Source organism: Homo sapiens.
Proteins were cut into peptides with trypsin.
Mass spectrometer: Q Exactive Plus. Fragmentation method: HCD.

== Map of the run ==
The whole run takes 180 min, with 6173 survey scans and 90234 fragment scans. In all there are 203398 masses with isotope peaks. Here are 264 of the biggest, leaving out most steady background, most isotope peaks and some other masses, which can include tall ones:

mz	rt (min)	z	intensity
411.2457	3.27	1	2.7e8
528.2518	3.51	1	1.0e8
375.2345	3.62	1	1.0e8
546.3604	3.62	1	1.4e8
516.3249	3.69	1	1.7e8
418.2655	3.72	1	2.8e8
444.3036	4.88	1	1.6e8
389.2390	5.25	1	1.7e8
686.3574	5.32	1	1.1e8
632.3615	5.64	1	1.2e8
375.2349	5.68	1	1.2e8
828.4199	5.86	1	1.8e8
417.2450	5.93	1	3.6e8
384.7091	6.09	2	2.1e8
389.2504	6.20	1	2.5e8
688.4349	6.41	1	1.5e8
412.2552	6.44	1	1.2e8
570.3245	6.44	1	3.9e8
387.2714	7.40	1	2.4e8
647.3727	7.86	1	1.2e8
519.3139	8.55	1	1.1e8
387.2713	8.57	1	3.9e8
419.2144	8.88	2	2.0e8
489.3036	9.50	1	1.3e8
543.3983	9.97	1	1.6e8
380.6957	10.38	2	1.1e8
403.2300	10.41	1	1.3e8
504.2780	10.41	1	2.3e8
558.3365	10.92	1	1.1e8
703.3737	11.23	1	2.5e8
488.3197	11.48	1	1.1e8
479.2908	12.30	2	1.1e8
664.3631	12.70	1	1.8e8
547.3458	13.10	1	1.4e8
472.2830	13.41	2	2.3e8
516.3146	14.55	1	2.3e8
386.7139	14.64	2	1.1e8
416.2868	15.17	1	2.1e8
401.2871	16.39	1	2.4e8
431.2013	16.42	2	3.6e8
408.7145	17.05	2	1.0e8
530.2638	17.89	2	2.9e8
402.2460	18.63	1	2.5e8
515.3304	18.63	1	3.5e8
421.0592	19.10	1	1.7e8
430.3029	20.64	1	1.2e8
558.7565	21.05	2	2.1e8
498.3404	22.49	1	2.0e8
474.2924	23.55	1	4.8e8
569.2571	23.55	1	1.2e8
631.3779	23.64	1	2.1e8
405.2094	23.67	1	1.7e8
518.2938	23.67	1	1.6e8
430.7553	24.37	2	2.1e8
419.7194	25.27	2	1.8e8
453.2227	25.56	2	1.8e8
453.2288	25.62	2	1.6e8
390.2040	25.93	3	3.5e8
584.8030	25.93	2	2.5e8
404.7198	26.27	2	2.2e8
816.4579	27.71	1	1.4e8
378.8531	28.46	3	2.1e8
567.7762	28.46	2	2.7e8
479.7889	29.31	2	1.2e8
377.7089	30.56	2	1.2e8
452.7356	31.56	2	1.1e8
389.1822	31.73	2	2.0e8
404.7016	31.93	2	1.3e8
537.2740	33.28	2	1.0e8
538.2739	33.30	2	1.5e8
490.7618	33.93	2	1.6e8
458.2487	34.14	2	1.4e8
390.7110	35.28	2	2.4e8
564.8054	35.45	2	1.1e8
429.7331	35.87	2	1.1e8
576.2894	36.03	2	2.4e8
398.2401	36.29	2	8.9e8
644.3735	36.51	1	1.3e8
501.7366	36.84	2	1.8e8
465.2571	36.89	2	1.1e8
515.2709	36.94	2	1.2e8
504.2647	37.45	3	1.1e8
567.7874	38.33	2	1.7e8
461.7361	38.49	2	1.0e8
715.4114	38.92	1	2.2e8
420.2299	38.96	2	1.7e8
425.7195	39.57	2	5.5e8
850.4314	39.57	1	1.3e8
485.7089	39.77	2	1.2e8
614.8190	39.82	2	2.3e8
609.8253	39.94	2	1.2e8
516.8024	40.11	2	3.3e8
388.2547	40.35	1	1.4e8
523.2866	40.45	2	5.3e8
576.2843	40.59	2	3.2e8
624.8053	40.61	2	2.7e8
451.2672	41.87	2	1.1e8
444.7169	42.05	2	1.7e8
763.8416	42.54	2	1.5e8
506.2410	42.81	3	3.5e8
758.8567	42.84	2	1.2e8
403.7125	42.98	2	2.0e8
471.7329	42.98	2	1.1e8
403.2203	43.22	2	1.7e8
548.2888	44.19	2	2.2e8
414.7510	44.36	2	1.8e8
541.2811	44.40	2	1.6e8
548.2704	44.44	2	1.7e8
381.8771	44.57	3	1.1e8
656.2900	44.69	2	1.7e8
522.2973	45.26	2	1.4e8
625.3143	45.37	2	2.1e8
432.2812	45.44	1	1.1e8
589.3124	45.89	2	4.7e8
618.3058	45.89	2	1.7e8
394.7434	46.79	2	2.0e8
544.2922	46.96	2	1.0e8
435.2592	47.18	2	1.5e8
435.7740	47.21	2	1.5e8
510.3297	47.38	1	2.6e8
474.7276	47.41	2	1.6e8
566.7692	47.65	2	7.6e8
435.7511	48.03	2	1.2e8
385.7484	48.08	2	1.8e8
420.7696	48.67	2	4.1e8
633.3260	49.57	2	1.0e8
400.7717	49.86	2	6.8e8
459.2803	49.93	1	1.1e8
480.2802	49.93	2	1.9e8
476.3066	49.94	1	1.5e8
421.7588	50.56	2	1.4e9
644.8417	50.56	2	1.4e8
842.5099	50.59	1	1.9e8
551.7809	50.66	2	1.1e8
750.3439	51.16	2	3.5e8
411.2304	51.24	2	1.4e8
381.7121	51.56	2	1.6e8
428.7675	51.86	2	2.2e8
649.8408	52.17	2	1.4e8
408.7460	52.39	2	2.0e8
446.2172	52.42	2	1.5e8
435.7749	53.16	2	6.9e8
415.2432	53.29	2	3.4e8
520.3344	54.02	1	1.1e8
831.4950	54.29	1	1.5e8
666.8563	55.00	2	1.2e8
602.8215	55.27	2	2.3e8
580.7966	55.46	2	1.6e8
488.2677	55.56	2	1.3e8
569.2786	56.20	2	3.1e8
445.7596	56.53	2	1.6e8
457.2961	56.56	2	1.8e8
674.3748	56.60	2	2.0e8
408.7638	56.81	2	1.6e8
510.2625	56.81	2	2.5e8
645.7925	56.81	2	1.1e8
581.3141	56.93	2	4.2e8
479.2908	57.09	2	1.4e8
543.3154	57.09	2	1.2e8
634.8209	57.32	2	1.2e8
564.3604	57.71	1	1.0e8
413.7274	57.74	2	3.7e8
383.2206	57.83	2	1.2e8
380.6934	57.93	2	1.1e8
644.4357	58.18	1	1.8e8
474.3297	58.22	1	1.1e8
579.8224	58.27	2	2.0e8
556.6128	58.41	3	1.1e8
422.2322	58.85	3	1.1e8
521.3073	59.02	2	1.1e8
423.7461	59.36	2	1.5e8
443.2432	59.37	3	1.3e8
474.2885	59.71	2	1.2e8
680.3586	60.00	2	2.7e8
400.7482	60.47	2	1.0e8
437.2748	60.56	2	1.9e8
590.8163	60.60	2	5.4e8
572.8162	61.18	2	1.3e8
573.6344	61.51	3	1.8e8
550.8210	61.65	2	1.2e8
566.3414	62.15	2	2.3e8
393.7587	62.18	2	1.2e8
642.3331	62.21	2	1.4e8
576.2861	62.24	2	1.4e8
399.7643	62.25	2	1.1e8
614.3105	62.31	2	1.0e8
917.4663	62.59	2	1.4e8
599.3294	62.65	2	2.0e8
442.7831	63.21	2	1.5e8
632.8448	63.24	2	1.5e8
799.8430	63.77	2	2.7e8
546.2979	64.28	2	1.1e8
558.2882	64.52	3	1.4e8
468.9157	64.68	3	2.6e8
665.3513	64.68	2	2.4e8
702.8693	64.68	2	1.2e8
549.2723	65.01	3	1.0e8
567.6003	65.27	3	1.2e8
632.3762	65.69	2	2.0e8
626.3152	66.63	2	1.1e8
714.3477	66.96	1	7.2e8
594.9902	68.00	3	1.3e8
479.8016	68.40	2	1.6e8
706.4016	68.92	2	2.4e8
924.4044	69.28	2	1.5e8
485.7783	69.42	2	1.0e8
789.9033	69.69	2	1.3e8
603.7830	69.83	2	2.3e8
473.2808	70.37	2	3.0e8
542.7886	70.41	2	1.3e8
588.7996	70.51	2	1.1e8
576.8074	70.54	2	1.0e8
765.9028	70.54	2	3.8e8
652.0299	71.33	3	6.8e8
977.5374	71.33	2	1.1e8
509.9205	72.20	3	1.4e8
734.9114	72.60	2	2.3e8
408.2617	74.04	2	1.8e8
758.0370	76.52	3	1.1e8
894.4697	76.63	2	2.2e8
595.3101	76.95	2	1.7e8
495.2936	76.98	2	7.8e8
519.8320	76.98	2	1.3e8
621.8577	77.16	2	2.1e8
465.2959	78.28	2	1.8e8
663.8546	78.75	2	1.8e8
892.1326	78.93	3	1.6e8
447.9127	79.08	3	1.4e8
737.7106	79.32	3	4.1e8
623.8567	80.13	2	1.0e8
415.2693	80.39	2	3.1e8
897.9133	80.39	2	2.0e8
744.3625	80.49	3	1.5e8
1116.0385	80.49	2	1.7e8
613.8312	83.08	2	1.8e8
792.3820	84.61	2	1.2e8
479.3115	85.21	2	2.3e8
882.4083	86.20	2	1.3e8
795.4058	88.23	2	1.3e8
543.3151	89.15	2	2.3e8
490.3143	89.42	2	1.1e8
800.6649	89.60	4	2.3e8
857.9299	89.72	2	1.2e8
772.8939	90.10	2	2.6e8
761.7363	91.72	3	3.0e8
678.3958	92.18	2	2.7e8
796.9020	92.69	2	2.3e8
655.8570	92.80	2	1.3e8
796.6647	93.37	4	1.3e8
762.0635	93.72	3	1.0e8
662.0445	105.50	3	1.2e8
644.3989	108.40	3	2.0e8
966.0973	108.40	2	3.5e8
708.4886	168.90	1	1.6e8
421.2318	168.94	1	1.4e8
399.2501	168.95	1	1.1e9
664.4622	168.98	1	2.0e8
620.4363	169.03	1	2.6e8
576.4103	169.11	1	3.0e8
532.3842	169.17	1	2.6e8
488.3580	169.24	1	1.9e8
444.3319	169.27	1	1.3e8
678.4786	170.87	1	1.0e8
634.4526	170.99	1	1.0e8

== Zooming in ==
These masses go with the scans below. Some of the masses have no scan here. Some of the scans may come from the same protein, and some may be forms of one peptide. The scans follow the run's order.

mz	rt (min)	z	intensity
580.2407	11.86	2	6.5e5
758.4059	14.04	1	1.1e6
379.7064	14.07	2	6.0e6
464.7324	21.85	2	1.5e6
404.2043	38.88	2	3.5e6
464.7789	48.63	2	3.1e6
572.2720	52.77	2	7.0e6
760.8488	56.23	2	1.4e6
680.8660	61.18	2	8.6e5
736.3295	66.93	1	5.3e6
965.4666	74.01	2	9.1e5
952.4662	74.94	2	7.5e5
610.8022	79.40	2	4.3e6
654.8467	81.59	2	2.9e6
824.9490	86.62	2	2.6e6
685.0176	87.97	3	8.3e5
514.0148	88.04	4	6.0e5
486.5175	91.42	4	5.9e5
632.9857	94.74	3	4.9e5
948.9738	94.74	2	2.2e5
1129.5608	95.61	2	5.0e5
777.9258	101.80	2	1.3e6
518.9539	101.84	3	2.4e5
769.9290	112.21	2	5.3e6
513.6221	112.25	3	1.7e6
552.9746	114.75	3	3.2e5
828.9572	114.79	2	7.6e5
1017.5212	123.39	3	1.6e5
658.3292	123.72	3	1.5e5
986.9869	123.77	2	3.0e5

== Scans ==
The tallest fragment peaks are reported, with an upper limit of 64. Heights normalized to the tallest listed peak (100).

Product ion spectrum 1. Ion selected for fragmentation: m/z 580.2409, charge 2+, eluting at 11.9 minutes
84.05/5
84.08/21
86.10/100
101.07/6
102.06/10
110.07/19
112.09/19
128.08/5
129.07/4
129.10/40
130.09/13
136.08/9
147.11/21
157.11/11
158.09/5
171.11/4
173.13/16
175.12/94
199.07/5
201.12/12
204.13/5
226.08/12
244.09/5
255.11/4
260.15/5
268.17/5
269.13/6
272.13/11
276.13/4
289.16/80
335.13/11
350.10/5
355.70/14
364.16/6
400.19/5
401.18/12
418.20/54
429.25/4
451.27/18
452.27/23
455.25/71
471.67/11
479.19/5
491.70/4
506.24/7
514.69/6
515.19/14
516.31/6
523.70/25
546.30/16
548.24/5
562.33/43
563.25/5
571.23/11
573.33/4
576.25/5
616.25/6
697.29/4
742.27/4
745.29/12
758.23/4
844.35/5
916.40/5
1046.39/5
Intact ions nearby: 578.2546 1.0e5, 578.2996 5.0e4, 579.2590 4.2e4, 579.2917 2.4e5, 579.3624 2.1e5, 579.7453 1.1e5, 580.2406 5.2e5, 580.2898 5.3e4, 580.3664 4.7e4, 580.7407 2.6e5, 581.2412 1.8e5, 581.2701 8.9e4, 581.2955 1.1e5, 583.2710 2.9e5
Interpretation: ISDM(+15.99)C(+47.98)KENR 90%
Source protein: DNA replication licensing factor MCM2 (MCM2, P49736)
Fragment ions:
- immonium E-H2O, 84.05
- immonium K-NH3, 84.08
- immonium L/I, 86.10
- immonium E, 102.06
- immonium R-NH3, 112.09
- y1-H2O, 157.11
- y1-NH3, 158.09
- a2, 173.13
- y1, 175.12
- b2, 201.12
- internal EN-H2O, 226.08
- internal EN, 244.09
- y2-NH3, 272.13
- y2, 289.16
- internal SDM(+15.99), 350.10
- y3-NH3, 401.18
- y3, 418.20
- y7-NH3++, 471.67
- y8-CH4SO++, 491.70
- y8-H2O++, 514.69
- y8-NH3++, 515.19
- y8++, 523.70
- y4, 546.30
- parent-CH4SO++, 548.24
- parent-H2O++, 571.23
- y5, 697.29
- b6, 742.27
- y8, 1046.39

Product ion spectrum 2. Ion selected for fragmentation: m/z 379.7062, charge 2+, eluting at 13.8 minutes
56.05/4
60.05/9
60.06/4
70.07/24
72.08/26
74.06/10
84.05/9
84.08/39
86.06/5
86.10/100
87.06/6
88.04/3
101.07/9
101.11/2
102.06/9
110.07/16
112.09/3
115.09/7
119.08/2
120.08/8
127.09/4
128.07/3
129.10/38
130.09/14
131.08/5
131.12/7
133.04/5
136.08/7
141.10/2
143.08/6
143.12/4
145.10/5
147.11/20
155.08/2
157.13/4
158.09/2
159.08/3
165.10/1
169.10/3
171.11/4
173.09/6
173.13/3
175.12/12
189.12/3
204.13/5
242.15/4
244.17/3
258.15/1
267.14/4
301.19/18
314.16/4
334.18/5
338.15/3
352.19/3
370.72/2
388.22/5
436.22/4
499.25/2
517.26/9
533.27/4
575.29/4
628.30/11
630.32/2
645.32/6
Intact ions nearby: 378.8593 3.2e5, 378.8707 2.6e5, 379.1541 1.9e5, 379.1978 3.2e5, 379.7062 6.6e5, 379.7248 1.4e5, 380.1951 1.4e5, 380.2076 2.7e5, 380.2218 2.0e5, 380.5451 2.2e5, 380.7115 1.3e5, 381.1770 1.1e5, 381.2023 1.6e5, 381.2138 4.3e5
Interpretation: IQESPGK 99%
Source protein: DNA replication licensing factor MCM2 (MCM2, P49736)
Fragment ions:
- immonium S, 60.05
- immonium P, 70.07
- immonium E-H2O, 84.05
- immonium K-NH3, 84.08
- immonium L/I, 86.10
- immonium Q, 101.07
- immonium K, 101.11
- immonium E, 102.06
- y1-H2O, 129.10
- y1-NH3, 130.09
- y1, 147.11
- y2, 204.13
- b2, 242.15
- y3, 301.19
- y6-H2O++, 314.16
- y4, 388.22
- y5-H2O, 499.25
- y5, 517.26
- y6-NH3, 628.30
- y6, 645.32

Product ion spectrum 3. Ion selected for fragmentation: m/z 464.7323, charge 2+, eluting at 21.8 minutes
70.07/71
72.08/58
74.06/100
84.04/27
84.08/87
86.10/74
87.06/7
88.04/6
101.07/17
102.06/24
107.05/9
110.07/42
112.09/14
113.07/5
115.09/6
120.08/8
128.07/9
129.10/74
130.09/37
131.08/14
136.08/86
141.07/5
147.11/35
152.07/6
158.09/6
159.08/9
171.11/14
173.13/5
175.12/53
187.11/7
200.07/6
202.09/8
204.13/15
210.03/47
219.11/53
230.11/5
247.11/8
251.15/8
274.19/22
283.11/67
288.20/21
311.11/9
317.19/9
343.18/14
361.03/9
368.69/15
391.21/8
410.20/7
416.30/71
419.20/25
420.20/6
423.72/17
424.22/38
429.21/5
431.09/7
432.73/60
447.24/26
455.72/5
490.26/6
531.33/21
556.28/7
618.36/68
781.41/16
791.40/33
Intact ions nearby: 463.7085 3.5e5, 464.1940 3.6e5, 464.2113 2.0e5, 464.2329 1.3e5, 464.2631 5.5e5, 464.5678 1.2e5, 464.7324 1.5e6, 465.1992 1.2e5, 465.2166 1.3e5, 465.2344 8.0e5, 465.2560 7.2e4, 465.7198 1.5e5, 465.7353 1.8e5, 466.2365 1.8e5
Interpretation: M(+15.99)YSDLRK 99%
Source protein: DNA replication licensing factor MCM2 (MCM2, P49736)
Fragment ions:
- immonium K-NH3, 84.08
- immonium L/I, 86.10
- immonium D, 88.04
- immonium R-NH3, 112.09
- y1-H2O, 129.10
- y1-NH3, 130.09
- immonium Y, 136.08
- y1, 147.11
- b2-CH4SO, 247.11
- a2, 283.11
- b2, 311.11
- y6++, 391.21
- y3, 416.30
- parent-CH4SO++, 432.73
- parent-H2O++, 455.72
- y4, 531.33
- y5, 618.36
- y6, 781.41

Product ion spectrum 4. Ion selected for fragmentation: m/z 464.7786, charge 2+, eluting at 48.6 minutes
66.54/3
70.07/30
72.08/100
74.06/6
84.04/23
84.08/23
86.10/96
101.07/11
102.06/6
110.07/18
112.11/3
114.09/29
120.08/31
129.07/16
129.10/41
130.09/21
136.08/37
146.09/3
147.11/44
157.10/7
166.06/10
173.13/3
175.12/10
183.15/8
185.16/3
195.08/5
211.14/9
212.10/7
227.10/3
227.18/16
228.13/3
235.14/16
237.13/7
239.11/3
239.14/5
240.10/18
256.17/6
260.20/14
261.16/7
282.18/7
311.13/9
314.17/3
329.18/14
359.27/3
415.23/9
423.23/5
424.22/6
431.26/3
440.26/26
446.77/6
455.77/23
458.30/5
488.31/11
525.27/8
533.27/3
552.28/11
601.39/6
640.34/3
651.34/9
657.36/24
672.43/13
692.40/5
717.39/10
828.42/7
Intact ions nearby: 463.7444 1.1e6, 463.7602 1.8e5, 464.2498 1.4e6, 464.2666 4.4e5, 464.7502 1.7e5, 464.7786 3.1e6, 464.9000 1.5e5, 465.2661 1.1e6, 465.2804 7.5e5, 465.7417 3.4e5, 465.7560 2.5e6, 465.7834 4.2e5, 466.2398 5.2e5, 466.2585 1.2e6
Interpretation: QQALEVIK 99%
Source protein: Ribosome maturation protein SBDS (SBDS, Q9Y3A5)
Fragment ions:
- immonium V, 72.08
- immonium E-H2O, 84.04
- immonium K-NH3, 84.08
- immonium L/I, 86.10
- a1, 101.07
- immonium E, 102.06
- y1-H2O, 129.10
- y1-NH3, 130.09
- y1, 147.11
- b2-H2O, 239.11
- b2-NH3, 240.10
- y2, 260.20
- b3-NH3, 311.13
- internal ALE, 314.17
- y3, 359.27
- b4-H2O, 423.23
- b4-NH3, 424.22
- parent-H2O++, 455.77
- y4, 488.31
- b5-H2O, 552.28
- y5, 601.39
- b6-H2O, 651.34
- y6, 672.43

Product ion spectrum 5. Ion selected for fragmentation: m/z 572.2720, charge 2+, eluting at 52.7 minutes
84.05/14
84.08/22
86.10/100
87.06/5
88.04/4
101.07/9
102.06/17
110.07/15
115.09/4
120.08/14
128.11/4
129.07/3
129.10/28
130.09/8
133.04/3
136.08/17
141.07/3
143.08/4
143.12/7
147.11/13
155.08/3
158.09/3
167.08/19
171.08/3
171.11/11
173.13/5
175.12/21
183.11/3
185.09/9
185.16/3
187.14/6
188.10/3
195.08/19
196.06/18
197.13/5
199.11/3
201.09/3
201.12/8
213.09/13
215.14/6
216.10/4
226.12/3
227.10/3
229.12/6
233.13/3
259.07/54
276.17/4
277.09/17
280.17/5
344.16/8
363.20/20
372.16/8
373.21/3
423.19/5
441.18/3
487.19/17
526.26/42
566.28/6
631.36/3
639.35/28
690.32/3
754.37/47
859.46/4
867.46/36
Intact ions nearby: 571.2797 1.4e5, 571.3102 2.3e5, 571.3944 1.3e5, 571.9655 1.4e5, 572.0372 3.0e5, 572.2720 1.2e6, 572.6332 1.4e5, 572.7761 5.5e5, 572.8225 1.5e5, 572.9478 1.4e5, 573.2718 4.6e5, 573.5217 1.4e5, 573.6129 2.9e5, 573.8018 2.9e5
Interpretation: EM(+15.99)IDIYSTR 99%
Source protein: 26S proteasome non-ATPase regulatory subunit 3 (PSMD3, O43242)
Fragment ions:
- immonium E-H2O, 84.05
- immonium L/I, 86.10
- immonium D, 88.04
- a1, 102.06
- immonium Y, 136.08
- y1-NH3, 158.09
- y1, 175.12
- internal ID-CO, 201.12
- b2-CH4SO, 213.09
- internal ID, 229.12
- b2-H2O, 259.07
- y2, 276.17
- b2, 277.09
- y3, 363.20
- b3-H2O, 372.16
- b4-H2O, 487.19
- y4, 526.26
- y5, 639.35
- y6, 754.37
- y7, 867.46

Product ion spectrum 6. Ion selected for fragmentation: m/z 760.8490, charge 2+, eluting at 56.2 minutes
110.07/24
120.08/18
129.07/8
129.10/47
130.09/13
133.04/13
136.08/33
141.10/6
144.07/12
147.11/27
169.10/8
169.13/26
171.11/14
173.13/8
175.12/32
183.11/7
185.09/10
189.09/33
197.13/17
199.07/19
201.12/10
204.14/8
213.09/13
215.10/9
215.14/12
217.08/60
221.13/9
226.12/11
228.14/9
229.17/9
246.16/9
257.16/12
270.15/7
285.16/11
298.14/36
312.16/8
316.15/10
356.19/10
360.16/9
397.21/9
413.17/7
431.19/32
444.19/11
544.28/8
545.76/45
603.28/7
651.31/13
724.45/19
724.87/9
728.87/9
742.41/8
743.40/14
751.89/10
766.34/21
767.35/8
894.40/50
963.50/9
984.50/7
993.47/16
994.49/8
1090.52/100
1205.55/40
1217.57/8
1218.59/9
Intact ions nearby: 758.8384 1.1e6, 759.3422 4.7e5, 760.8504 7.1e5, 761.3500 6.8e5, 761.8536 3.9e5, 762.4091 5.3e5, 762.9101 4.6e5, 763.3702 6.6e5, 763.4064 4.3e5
Interpretation: DTVDPVQDEM(+31.99)LAR 85% or something unlisted 15%
Source protein: DNA replication licensing factor MCM2 (MCM2, P49736)
Fragment ions:
- internal PV-CO, 169.13
- internal TV-CO, 173.13
- y1, 175.12
- internal TV-H2O, 183.11
- internal DP-CO, 185.09
- a2, 189.09
- internal PV, 197.13
- b2-H2O, 199.07
- internal TV, 201.12
- internal DP, 213.09
- internal VD, 215.10
- b2, 217.08
- internal VQ, 228.14
- y2, 246.16
- b3-H2O, 298.14
- internal VDP, 312.16
- b3, 316.15
- b4-H2O, 413.17
- y9++, 545.76
- y10++, 603.28
- y5, 651.31
- y6, 766.34
- y7, 894.40
- y8, 993.47
- y9, 1090.52
- y10, 1205.55

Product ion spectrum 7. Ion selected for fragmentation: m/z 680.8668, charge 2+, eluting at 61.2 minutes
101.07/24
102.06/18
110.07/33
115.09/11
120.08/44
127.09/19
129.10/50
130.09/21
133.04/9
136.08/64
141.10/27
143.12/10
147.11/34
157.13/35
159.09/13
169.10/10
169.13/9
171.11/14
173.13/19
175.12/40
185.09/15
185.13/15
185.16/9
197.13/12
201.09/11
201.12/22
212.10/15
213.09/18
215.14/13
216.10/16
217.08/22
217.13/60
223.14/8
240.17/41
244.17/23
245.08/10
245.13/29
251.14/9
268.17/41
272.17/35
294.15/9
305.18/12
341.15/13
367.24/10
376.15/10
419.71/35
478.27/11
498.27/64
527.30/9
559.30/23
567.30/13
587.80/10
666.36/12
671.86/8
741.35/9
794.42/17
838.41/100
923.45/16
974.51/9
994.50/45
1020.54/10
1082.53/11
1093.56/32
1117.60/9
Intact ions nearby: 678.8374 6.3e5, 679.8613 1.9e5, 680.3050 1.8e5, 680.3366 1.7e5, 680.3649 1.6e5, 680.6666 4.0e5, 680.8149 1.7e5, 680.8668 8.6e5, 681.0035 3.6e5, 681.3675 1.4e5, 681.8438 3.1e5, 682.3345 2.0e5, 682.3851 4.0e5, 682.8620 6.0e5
Interpretation: (+26.02)-QLVAEQVTYQR 80% or something unlisted 20%
Source protein: DNA replication licensing factor MCM2 (MCM2, P49736), if the peptide is right
Fragment ions:
- immonium Q, 101.07
- immonium E, 102.06
- a1, 127.09
- immonium Y, 136.08
- y1, 175.12
- a2, 240.17
- b2-NH3, 251.14
- b2, 268.17
- b3, 367.24
- y4, 567.30
- y5, 666.36
- parent-H2O++, 671.86
- y6, 794.42
- y7, 923.45
- y8, 994.50
- y9, 1093.56

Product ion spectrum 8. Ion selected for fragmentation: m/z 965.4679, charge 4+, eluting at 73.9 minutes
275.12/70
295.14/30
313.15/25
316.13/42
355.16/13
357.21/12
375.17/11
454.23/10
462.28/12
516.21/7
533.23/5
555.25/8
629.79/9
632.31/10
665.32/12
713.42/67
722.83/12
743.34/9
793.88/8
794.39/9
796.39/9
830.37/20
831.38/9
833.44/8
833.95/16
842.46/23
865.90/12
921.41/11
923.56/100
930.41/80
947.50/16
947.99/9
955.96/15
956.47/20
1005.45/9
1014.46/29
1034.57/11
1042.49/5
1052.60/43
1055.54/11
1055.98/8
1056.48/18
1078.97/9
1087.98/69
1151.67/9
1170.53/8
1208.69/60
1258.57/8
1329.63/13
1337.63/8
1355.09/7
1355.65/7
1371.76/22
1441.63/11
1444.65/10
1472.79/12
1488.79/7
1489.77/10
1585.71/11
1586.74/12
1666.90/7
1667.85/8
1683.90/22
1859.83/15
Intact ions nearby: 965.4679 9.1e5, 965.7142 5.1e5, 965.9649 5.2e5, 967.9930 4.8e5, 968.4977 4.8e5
Interpretation: HHPSNKEEEGLAN(+0.98)GSAAEPAM(+15.99)PNTYGVEPLPQEVLK isolated at M+1 90%
Source protein: DNA replication licensing factor MCM2 (MCM2, P49736)
Fragment ions:
- b2, 275.12
- internal PNT-H2O, 295.14
- internal PNT, 313.15
- internal PAM(+15.99), 316.13
- internal PQE, 355.16
- y6++, 357.21
- internal PQEV, 454.23
- y8++, 462.28
- b11++, 629.79
- internal PNTYGV, 632.31
- b12++, 665.32
- y6, 713.42
- b13++, 722.83
- b16++, 830.37
- y15-H2O++, 833.44
- y15-NH3++, 833.95
- y15++, 842.46
- b17++, 865.90
- b18-H2O++, 921.41
- y8, 923.56
- b18++, 930.41
- b20-H2O++, 1005.45
- b20++, 1014.46
- y9, 1052.60
- y19-H2O++, 1055.54
- b21-H2O++, 1078.97
- b21++, 1087.98
- y10, 1151.67
- y11, 1208.69
- b11, 1258.57
- b12, 1329.63
- y12, 1371.76
- b13, 1444.65
- y13, 1472.79
- y15, 1683.90
- b18, 1859.83

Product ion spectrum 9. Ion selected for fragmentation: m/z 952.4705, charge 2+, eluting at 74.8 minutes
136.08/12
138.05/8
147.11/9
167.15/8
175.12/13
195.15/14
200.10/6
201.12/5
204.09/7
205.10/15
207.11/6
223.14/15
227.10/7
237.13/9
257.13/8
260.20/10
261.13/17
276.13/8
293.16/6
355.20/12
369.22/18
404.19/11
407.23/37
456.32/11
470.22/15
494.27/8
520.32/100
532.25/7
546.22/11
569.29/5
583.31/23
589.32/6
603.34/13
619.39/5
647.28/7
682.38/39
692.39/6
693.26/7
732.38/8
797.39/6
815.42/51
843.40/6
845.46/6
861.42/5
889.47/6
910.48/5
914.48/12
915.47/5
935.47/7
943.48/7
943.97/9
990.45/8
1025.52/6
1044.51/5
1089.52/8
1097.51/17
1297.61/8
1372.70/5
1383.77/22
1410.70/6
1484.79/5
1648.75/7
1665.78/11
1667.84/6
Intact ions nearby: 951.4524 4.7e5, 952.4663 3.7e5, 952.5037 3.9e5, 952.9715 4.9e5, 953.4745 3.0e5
Interpretation: FGAQQDTIEVPEKDLVD 99%
Source protein: DNA replication licensing factor MCM2 (MCM2, P49736)
Fragment ions:
- b2, 205.10
- internal GAQ, 257.13
- b3, 276.13
- internal PEK, 355.20
- b4, 404.19
- internal PEKD, 470.22
- b5, 532.25
- internal PEKDL, 583.31
- y5, 589.32
- b6, 647.28
- internal PEKDLV, 682.38
- y7, 815.42
- b8-H2O, 843.40
- b8, 861.42
- y8, 914.48
- b9, 990.45
- y9-H2O, 1025.52
- b10, 1089.52
- b12-H2O, 1297.61
- y12, 1372.70

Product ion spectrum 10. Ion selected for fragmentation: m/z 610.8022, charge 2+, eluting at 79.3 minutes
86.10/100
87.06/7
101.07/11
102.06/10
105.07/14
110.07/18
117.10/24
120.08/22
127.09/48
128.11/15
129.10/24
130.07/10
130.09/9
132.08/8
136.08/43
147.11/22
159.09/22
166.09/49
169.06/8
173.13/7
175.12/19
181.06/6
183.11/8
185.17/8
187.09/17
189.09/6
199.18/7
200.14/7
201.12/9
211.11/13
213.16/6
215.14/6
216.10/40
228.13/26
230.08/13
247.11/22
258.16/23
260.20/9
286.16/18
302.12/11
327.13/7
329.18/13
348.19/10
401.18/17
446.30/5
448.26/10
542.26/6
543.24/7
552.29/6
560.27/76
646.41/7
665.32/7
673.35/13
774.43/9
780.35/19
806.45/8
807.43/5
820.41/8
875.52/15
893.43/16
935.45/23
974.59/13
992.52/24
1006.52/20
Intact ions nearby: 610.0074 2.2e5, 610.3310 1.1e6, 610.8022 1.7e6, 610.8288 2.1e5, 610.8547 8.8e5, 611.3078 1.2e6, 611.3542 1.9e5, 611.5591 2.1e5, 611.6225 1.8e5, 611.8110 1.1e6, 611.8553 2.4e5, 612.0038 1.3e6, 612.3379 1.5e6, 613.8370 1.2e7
Interpretation: VWDFIPDNSK 99%
Source protein: Metalloprotease TIKI1 (TRABD2A, Q86V40) (or a close relative)
Fragment ions:
- immonium L/I, 86.10
- immonium N, 87.06
- immonium F, 120.08
- y1-H2O, 129.10
- y1-NH3, 130.09
- y1, 147.11
- immonium W, 159.09
- a2, 258.16
- b2, 286.16
- internal PDN, 327.13
- y3, 348.19
- b3, 401.18
- y5-H2O, 542.26
- y5-NH3, 543.24
- y5, 560.27
- y6, 673.35
- y7, 820.41
- y8, 935.45

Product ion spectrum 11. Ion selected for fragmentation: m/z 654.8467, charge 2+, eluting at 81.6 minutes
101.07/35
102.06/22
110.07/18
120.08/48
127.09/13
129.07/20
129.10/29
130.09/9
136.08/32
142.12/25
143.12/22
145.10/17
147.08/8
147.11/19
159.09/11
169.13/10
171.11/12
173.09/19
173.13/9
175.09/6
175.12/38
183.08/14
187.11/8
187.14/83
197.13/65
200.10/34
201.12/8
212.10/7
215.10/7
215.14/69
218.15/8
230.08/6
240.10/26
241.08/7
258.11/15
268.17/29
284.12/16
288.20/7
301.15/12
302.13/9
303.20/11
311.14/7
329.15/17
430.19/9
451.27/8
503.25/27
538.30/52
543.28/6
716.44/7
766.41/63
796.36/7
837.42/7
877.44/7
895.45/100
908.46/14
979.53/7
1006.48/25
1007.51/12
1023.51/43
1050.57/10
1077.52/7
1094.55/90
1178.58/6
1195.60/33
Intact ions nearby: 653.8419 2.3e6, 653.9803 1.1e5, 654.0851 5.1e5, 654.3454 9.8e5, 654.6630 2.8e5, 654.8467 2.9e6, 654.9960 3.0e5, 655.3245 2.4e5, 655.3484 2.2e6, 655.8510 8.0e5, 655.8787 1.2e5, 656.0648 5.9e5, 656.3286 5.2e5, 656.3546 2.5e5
Interpretation: ITAQEIDSYLR 99%
Source protein: Metalloprotease TIKI1 (TRABD2A, Q86V40)
Fragment ions:
- immonium Q, 101.07
- immonium E, 102.06
- immonium Y, 136.08
- internal TA-CO, 145.10
- internal TA, 173.09
- y1, 175.12
- a2, 187.14
- b2-H2O, 197.13
- internal AQ, 200.10
- b2, 215.14
- internal QE-H2O, 240.10
- internal QE, 258.11
- b3-H2O, 268.17
- y2, 288.20
- internal TAQ, 301.15
- internal AQE-H2O, 311.14
- internal AQE, 329.15
- internal TAQE, 430.19
- y3, 451.27
- y8-H2O++, 503.25
- y4, 538.30
- b5, 543.28
- y6, 766.41
- y7-H2O, 877.44
- y7, 895.45
- y8-NH3, 1006.48
- y8, 1023.51
- y9-NH3, 1077.52
- y9, 1094.55
- y10, 1195.60

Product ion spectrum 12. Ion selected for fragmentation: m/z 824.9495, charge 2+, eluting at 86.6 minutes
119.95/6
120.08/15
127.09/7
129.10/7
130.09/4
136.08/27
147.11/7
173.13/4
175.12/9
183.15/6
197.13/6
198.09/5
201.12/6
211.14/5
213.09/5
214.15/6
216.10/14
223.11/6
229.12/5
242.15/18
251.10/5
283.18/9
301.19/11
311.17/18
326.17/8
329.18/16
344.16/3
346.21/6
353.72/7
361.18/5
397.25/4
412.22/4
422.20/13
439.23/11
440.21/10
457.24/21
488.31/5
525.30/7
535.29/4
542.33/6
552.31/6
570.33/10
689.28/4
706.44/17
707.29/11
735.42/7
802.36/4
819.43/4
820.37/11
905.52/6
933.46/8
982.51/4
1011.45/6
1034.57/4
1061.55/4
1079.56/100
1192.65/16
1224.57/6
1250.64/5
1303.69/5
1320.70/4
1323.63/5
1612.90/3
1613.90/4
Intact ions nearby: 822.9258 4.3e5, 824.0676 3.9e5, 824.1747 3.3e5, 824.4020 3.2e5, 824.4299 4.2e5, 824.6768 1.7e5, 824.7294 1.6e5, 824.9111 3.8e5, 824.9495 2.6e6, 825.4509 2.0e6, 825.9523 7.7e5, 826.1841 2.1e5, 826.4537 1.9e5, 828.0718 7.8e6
Interpretation: AGSLQIPYTTEDLIK 99%
Source protein: Metalloprotease TIKI1 (TRABD2A, Q86V40)
Fragment ions:
- y1-H2O, 129.10
- y1-NH3, 130.09
- immonium Y, 136.08
- y1, 147.11
- internal SL-CO, 173.13
- internal IP-CO, 183.15
- b3-H2O, 198.09
- internal SL, 201.12
- internal IP, 211.14
- internal LQ-CO, 214.15
- b3, 216.10
- internal DL, 229.12
- internal LQ, 242.15
- a4, 301.19
- b4-H2O, 311.17
- b4, 329.18
- b5-H2O, 439.23
- b5-NH3, 440.21
- b5, 457.24
- y4, 488.31
- a6, 542.33
- b6-H2O, 552.31
- b6, 570.33
- internal PYTTED, 707.29
- y8, 982.51
- y9-H2O, 1061.55
- y9, 1079.56
- y10, 1192.65
- y11-NH3, 1303.69
- y11, 1320.70

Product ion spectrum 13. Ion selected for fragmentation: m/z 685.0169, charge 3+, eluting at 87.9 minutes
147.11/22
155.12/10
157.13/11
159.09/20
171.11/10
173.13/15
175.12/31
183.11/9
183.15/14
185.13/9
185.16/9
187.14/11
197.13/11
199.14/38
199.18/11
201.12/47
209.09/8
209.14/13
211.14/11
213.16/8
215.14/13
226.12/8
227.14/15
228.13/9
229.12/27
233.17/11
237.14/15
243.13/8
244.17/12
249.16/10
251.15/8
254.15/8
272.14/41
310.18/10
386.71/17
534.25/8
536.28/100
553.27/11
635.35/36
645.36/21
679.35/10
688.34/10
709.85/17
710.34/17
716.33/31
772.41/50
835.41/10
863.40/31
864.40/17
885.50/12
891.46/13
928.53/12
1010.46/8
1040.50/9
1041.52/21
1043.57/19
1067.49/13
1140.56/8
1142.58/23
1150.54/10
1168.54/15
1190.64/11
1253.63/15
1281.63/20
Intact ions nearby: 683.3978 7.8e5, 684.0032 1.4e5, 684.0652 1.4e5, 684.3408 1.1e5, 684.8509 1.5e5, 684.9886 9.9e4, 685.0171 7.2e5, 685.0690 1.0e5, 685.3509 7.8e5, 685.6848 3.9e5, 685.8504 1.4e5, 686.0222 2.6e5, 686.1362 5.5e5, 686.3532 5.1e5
Interpretation: RDPPSYFFGTIHVPYTR 99%
Source protein: Metalloprotease TIKI1 (TRABD2A, Q86V40)
Fragment ions:
- y1, 175.12
- internal TI-CO, 187.14
- internal VP, 197.13
- internal HV-CO, 209.14
- internal TI, 215.14
- internal HV, 237.14
- internal IH, 251.15
- b2, 272.14
- y6++, 386.71
- b9++, 534.25
- y4, 536.28
- b5, 553.27
- y5, 635.35
- parent-NH3+++, 679.35
- a6, 688.34
- b12++, 709.85
- b12++ M+1, 710.34
- b6, 716.33
- y6, 772.41
- a7, 835.41
- b7, 863.40
- y7, 885.50
- y15++, 891.46
- y9, 1043.57
- b9, 1067.49
- b10-H2O, 1150.54
- b10, 1168.54
- y10, 1190.64
- a11, 1253.63
- b11, 1281.63

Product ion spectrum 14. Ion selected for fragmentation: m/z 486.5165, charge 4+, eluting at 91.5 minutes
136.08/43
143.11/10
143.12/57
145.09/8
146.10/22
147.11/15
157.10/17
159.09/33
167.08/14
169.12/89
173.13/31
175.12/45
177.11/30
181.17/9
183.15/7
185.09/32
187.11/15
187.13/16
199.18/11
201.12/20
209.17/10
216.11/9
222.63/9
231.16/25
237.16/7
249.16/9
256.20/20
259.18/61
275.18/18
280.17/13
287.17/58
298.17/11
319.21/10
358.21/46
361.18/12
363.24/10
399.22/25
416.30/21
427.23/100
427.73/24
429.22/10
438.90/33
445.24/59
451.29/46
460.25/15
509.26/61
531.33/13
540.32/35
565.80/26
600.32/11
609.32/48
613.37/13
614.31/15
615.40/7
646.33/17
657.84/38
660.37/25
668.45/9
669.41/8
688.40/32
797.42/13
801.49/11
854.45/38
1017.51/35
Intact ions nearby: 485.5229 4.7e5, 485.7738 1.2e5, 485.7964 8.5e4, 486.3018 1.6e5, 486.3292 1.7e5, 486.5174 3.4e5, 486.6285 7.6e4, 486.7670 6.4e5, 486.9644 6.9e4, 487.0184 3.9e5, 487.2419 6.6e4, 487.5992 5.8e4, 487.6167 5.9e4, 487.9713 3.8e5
Interpretation: (+26.02)-IFASIAPSIYGHEDIKR 90%
Source protein: DNA replication licensing factor MCM2 (MCM2, P49736)
Fragment ions:
- immonium Y, 136.08
- internal PS-CO, 157.10
- internal PS-H2O, 167.08
- internal SI-CO, 173.13
- y1, 175.12
- internal PS, 185.09
- internal SI, 201.12
- a2, 259.18
- internal PSI-H2O, 280.17
- b2, 287.17
- internal PSI, 298.17
- b3, 358.21
- y6++, 399.22
- y3, 416.30
- b4-H2O, 427.23
- y7++, 427.73
- y11+++, 438.90
- b4, 445.24
- y8++, 509.26
- b5-H2O, 540.32
- y9++, 565.80
- y10-H2O++, 600.32
- y10++, 609.32
- y11++, 657.84
- y5, 660.37
- y6, 797.42
- y7, 854.45
- y8, 1017.51

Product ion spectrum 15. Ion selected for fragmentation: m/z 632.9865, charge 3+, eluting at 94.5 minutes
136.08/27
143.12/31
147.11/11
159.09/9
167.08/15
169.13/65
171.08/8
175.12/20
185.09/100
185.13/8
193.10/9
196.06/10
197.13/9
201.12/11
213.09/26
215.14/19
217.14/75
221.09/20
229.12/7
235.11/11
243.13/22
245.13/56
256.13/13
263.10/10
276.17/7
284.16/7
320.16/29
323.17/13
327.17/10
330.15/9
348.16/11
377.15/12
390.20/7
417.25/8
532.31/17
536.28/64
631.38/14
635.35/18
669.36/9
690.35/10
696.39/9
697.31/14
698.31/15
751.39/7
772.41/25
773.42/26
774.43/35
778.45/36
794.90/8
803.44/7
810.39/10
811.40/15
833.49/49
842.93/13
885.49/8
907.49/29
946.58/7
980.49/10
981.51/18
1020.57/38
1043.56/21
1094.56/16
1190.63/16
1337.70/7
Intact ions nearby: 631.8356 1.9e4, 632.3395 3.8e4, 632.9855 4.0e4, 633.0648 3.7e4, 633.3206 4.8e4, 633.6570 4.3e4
Compared with scan 13, the neutral mass is about 156.09 Da lighter. The peaks in common include scan 13's y1, y4, y5, y6, y7, y9 and y10.
Interpretation: DPPSYFFGTIHVPYTR 99%
Source protein: Metalloprotease TIKI1 (TRABD2A, Q86V40)
Fragment ions:
- immonium Y, 136.08
- y1, 175.12
- a2, 185.09
- b2, 213.09
- y2, 276.17
- internal PSY-H2O, 330.15
- internal PSY, 348.16
- y4, 536.28
- y5, 635.35
- y11++, 669.36
- y6, 772.41
- y14++, 842.93
- y7, 885.49
- y9, 1043.56
- y10, 1190.63
- y11, 1337.70
Probable co-eluting peptide: LMLEFVSNIAK [z=2] - y1 147.11, b2 245.13, y5 532.31, y6 631.38, y7 778.45, y8 907.49, y9 1020.57

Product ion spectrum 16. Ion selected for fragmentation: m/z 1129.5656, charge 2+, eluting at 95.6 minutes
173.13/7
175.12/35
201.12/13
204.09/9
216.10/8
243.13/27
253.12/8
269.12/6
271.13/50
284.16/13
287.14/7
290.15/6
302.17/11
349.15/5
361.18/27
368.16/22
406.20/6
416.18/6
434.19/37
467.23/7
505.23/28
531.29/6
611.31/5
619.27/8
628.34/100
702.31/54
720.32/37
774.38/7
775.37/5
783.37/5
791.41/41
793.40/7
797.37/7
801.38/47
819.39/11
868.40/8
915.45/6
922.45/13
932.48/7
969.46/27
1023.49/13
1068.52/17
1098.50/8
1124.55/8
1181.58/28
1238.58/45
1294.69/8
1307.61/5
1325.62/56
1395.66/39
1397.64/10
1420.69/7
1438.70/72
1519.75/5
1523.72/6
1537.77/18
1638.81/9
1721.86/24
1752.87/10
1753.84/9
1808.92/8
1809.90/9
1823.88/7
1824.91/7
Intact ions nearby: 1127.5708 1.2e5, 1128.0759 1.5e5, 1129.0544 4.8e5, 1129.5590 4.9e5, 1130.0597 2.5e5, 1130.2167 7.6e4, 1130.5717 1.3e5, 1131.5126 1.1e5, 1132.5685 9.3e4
Interpretation: SLTFSPDSQLLVTASDDGYIK isolated at M+1 85% or something unlisted 15%
Source protein: Superkiller complex protein 8 (SKIC8, Q9GZS3)
Fragment ions:
- a2, 173.13
- b2, 201.12
- b3-H2O, 284.16
- b3, 302.17
- y7, 797.37
- y8, 868.40
- y9, 969.46
- y10, 1068.52
- y12, 1294.69
- y16, 1721.86
- y17, 1808.92

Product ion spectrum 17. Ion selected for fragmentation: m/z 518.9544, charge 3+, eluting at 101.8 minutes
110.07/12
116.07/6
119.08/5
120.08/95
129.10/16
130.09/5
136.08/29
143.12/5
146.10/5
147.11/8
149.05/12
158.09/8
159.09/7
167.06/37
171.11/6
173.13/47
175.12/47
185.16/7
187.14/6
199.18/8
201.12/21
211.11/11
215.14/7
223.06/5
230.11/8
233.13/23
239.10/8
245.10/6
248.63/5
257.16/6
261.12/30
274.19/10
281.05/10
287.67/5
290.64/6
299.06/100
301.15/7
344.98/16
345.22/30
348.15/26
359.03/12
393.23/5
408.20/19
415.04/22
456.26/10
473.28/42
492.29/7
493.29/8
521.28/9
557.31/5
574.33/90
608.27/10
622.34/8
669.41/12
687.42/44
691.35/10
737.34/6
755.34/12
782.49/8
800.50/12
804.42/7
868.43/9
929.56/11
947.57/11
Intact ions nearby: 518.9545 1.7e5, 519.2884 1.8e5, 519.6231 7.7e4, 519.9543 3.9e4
Interpretation: SLM(+15.99)PYFLLTQAVR 99%
Source protein: 26S proteasome non-ATPase regulatory subunit 3 (PSMD3, O43242)
Fragment ions:
- immonium F, 120.08
- immonium Y, 136.08
- internal AV-CO, 143.12
- y1-NH3, 158.09
- internal AV, 171.11
- a2, 173.13
- y1, 175.12
- internal LT-CO, 187.14
- b2, 201.12
- internal LT, 215.14
- internal TQ, 230.11
- internal PY-CO, 233.13
- internal M(+15.99)P, 245.10
- y2-NH3, 257.16
- internal PY, 261.12
- y2, 274.19
- y5++, 287.67
- internal TQA, 301.15
- y3, 345.22
- y4-NH3, 456.26
- y4, 473.28
- internal PYFL, 521.28
- y5, 574.33
- b5, 608.27
- y6-H2O, 669.41
- y6, 687.42
- b6-CH4SO, 691.35
- b6-H2O, 737.34
- b6, 755.34
- y7-H2O, 782.49
- y7, 800.50
- b7-CH4SO, 804.42
- b7, 868.43
- y8-H2O, 929.56
- y8, 947.57

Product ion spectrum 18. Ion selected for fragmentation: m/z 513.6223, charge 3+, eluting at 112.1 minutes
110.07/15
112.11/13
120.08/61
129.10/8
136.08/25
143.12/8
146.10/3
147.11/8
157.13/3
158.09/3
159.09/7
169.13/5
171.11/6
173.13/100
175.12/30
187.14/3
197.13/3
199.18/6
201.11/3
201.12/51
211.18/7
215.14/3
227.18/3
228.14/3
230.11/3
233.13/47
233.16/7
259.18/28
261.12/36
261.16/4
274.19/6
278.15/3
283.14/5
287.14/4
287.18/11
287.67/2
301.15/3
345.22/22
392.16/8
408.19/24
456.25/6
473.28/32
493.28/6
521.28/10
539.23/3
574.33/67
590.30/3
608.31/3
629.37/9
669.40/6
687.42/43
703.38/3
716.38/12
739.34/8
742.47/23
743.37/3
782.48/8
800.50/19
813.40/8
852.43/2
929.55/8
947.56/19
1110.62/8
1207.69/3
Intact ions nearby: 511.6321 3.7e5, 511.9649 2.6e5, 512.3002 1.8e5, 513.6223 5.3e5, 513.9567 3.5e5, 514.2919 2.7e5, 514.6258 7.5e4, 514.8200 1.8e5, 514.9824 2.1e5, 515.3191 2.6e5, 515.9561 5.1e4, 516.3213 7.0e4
Relative to scan 17, this peptide measures about 16.00 Da lighter. The peaks in common include scan 17's y2, y3, y4, y5, y5++, y6, y7 and y8. Moved by the same mass: scan 17's b6 to 739.34, b7 to 852.43.
Interpretation: SLMPYFLLTQAVR 99%
Source protein: 26S proteasome non-ATPase regulatory subunit 3 (PSMD3, O43242)
Fragment ions:
- immonium F, 120.08
- immonium Y, 136.08
- internal AV-CO, 143.12
- y1-NH3, 158.09
- internal AV, 171.11
- a2, 173.13
- y1, 175.12
- internal LT-CO, 187.14
- internal LT-H2O, 197.13
- internal LL-CO, 199.18
- b2, 201.12
- internal LT, 215.14
- internal LL, 227.18
- internal TQ, 230.11
- internal PY-CO, 233.13
- internal PY, 261.12
- y2, 274.19
- y5++, 287.67
- internal TQA, 301.15
- y3, 345.22
- internal MPY, 392.16
- internal PYF, 408.19
- y4-NH3, 456.25
- y4, 473.28
- internal PYFL, 521.28
- internal MPYF, 539.23
- y5, 574.33
- y6-H2O, 669.40
- y6, 687.42
- b6, 739.34
- y7-H2O, 782.48
- y7, 800.50
- b7, 852.43
- y8-H2O, 929.55
- y8, 947.56
- y9, 1110.62
- y10, 1207.69

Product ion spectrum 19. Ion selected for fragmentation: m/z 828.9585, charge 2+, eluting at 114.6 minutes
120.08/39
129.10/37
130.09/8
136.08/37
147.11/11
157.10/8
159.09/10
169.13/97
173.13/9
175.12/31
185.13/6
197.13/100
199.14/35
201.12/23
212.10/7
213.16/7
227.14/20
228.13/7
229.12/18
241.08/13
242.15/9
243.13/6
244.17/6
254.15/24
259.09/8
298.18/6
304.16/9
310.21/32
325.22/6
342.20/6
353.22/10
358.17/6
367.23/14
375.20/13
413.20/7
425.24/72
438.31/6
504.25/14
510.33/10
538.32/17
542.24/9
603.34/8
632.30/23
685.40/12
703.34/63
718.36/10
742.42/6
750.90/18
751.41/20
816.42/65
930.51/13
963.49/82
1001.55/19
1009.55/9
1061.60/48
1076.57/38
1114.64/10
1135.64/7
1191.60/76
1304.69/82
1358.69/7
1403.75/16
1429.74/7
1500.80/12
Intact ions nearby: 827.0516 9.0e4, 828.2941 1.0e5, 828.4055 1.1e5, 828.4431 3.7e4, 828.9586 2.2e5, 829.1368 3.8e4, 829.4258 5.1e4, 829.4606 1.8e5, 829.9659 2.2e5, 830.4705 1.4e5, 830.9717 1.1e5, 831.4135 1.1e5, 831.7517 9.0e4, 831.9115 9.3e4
Interpretation: GVPVLDLFLAQEAER 99%
Source protein: Metalloprotease TIKI1 (TRABD2A, Q86V40)
Fragment ions:
- immonium F, 120.08
- a2, 129.10
- b2, 157.10
- internal VP-CO, 169.13
- y1, 175.12
- internal LA, 185.13
- internal VP, 197.13
- internal LD-CO, 201.12
- internal VL, 213.16
- internal LD, 229.12
- b3, 254.15
- y2, 304.16
- internal PVL, 310.21
- a4, 325.22
- internal LDL, 342.20
- b4, 353.22
- y3, 375.20
- internal PVLD, 425.24
- y4, 504.25
- internal PVLDL, 538.32
- y5, 632.30
- internal PVLDLF, 685.40
- y6, 703.34
- y13++, 750.90
- y13++ M+1, 751.41
- y7, 816.42
- y8, 963.49
- y9, 1076.57
- y10, 1191.60
- y11, 1304.69
- y12, 1403.75
- y13, 1500.80

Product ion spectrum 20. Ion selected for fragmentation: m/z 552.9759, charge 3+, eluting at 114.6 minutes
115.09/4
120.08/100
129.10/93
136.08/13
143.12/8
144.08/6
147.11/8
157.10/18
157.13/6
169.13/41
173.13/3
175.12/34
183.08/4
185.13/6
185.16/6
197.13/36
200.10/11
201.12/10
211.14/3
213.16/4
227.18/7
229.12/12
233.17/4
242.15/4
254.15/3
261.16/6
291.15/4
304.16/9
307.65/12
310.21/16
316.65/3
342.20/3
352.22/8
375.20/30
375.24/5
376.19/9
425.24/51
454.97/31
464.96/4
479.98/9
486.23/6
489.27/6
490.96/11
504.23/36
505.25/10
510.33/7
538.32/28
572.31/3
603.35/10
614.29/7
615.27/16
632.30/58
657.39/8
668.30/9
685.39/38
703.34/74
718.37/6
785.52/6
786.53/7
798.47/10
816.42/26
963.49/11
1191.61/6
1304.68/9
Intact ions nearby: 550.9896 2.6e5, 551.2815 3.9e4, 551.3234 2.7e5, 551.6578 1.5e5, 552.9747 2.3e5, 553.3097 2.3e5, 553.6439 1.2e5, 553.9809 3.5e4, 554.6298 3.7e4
The same neutral mass as scan 19, at another charge and at about the same time. The peaks in common include scan 19's y2, y3, y5, y6, y7, y8, y10 and y11.
Interpretation: GVPVLDLFLAQEAER 99%
Source protein: Metalloprotease TIKI1 (TRABD2A, Q86V40)
Fragment ions:
- immonium F, 120.08
- a2, 129.10
- b2, 157.10
- internal LA-CO, 157.13
- internal VP-CO, 169.13
- y1, 175.12
- internal LA, 185.13
- internal VL-CO, 185.16
- internal VP, 197.13
- internal AQ, 200.10
- internal LD-CO, 201.12
- internal VL, 213.16
- internal LD, 229.12
- internal LF-CO, 233.17
- b3, 254.15
- internal LF, 261.16
- y2, 304.16
- y5-H2O++, 307.65
- internal PVL, 310.21
- y5++, 316.65
- internal LDL, 342.20
- y3, 375.20
- internal PVLD, 425.24
- y4-H2O, 486.23
- internal LDLF, 489.27
- y4, 504.23
- internal PVLDL, 538.32
- y5-H2O, 614.29
- y5-NH3, 615.27
- y5, 632.30
- internal PVLDLF, 685.39
- y6, 703.34
- y7, 816.42
- y8, 963.49
- y10, 1191.61
- y11, 1304.68

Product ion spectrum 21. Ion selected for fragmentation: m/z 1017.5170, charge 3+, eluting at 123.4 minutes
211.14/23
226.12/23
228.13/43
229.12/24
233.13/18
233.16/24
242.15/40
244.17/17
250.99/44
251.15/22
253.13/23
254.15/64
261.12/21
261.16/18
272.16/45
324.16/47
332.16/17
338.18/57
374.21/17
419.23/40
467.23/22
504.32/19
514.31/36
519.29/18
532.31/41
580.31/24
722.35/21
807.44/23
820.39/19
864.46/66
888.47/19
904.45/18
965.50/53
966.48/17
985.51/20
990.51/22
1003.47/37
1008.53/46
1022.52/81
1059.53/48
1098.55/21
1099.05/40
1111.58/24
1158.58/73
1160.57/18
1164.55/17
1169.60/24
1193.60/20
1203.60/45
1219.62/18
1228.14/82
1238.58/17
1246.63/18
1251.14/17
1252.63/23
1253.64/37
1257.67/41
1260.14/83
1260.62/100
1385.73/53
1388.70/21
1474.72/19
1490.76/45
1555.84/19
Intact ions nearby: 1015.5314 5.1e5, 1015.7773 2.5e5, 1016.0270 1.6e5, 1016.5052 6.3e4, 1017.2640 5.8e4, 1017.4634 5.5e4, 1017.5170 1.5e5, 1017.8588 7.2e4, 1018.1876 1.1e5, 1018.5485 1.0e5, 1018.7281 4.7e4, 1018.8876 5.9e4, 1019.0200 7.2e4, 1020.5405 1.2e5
Interpretation: GTLFLPPEPGPFPGIVDM(+15.99)FGTGGGLLEYR 90%
Source protein: Acyl-coenzyme A thioesterase 1 (ACOT1, Q86TX2) (or a close relative)
Fragment ions:
- internal GGL, 228.13
- a3, 244.17
- b3-H2O, 254.15
- b3, 272.16
- internal PPE, 324.16
- y2, 338.18
- b4, 419.23
- y3, 467.23
- a5, 504.32
- b5-H2O, 514.31
- b5, 532.31
- y4, 580.31
- y7, 807.44
- y8, 864.46
- y9, 965.50
- y10, 1022.52
- y21++, 1098.55
- y21++ M+1, 1099.05
- y11, 1169.60
- y12-CH4SO, 1252.63
- b12, 1253.64

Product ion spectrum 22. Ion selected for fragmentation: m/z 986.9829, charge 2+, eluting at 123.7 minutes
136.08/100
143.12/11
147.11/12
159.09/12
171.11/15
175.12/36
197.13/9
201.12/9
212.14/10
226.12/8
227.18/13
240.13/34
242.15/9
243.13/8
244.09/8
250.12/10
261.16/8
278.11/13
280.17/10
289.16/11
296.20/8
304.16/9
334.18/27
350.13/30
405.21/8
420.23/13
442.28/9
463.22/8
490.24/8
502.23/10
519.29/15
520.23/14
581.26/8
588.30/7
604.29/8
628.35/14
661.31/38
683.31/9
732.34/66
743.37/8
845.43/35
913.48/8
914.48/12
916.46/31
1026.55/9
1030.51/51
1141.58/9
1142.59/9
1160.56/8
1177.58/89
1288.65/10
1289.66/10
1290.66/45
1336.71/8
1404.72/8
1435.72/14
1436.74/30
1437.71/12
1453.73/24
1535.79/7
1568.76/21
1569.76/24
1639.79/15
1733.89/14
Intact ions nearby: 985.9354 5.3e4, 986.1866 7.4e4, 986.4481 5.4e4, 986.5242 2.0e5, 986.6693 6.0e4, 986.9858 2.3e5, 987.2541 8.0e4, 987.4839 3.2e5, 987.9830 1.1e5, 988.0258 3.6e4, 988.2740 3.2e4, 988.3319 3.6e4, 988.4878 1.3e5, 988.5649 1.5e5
Interpretation: GLYADYLFNAIAGNWER 99%
Source protein: Metalloprotease TIKI1 (TRABD2A, Q86V40) (or a close relative)
Fragment ions:
- immonium Y, 136.08
- a2, 143.12
- immonium W, 159.09
- b2, 171.11
- y1, 175.12
- internal IAG, 242.15
- internal LF, 261.16
- y2, 304.16
- b3, 334.18
- internal YAD, 350.13
- b4, 405.21
- internal LYAD, 463.22
- y3, 490.24
- b5-H2O, 502.23
- y4, 604.29
- y5, 661.31
- b6, 683.31
- y6, 732.34
- y7, 845.43
- y8, 916.46
- y9, 1030.51
- y10-NH3, 1160.56
- y10, 1177.58
- y11, 1290.66
- y12-H2O, 1435.72
- y12, 1453.73
- y13, 1568.76
- y13 M+1, 1569.76
- y14, 1639.79

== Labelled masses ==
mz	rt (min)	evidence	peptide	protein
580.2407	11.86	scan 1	ISDM(+15.99)C(+47.98)KENR	MCM2
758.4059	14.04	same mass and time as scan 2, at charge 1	IQESPGK	MCM2
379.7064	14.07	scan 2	IQESPGK	MCM2
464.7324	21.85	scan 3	M(+15.99)YSDLRK	MCM2
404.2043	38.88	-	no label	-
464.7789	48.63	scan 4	QQALEVIK	SBDS
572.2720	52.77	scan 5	EM(+15.99)IDIYSTR	PSMD3
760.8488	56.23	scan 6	DTVDPVQDEM(+31.99)LAR	MCM2
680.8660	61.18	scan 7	(+26.02)-QLVAEQVTYQR (uncertain)	MCM2, if the peptide is right
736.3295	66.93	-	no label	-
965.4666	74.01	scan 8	HHPSNKEEEGLAN(+0.98)GSAAEPAM(+15.99)PNTYGVEPLPQEVLK isolated at M+1	MCM2
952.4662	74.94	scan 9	FGAQQDTIEVPEKDLVD	MCM2
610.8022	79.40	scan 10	VWDFIPDNSK	TRABD2A (or a close relative)
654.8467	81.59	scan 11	ITAQEIDSYLR	TRABD2A
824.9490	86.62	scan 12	AGSLQIPYTTEDLIK	TRABD2A
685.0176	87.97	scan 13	RDPPSYFFGTIHVPYTR	TRABD2A
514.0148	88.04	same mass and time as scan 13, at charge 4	RDPPSYFFGTIHVPYTR	TRABD2A
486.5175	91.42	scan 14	(+26.02)-IFASIAPSIYGHEDIKR	MCM2
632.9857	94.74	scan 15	DPPSYFFGTIHVPYTR	TRABD2A
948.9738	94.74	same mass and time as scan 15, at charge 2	DPPSYFFGTIHVPYTR	TRABD2A
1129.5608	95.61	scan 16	SLTFSPDSQLLVTASDDGYIK isolated at M+1	SKIC8
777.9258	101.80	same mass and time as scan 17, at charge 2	SLM(+15.99)PYFLLTQAVR	PSMD3
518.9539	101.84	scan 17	SLM(+15.99)PYFLLTQAVR	PSMD3
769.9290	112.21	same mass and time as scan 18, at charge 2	SLMPYFLLTQAVR	PSMD3
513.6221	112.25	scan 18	SLMPYFLLTQAVR	PSMD3
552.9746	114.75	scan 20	GVPVLDLFLAQEAER	TRABD2A
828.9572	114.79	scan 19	GVPVLDLFLAQEAER	TRABD2A
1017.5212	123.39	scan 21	GTLFLPPEPGPFPGIVDM(+15.99)FGTGGGLLEYR	ACOT1 (or a close relative)
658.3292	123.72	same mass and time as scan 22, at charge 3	GLYADYLFNAIAGNWER	TRABD2A (or a close relative)
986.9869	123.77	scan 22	GLYADYLFNAIAGNWER	TRABD2A (or a close relative)

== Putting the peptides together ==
- Scans 1, 2, 3, 6, 8, 9 and 14: 7 peptides of DNA replication licensing factor MCM2 (MCM2, P49736). These scans cover residues 219-227, 378-384, 477-493, 665-677, 686-721, 746-752 and 851-867 of its 904 residues. Scan 7 may belong here too.
- Scans 5, 17 and 18: 2 peptides of 26S proteasome non-ATPase regulatory subunit 3 (PSMD3, O43242). These scans cover residues 356-368 and 462-470 of its 534 residues.
- Scans 10, 11, 12, 13, 15, 19, 20 and 22: 7 peptides of Metalloprotease TIKI1 (TRABD2A, Q86V40). These scans cover residues 49-75, 146-162, 184-198, 240-254 and 287-297 of its 505 residues. 2 of the peptides could also come from a close relative.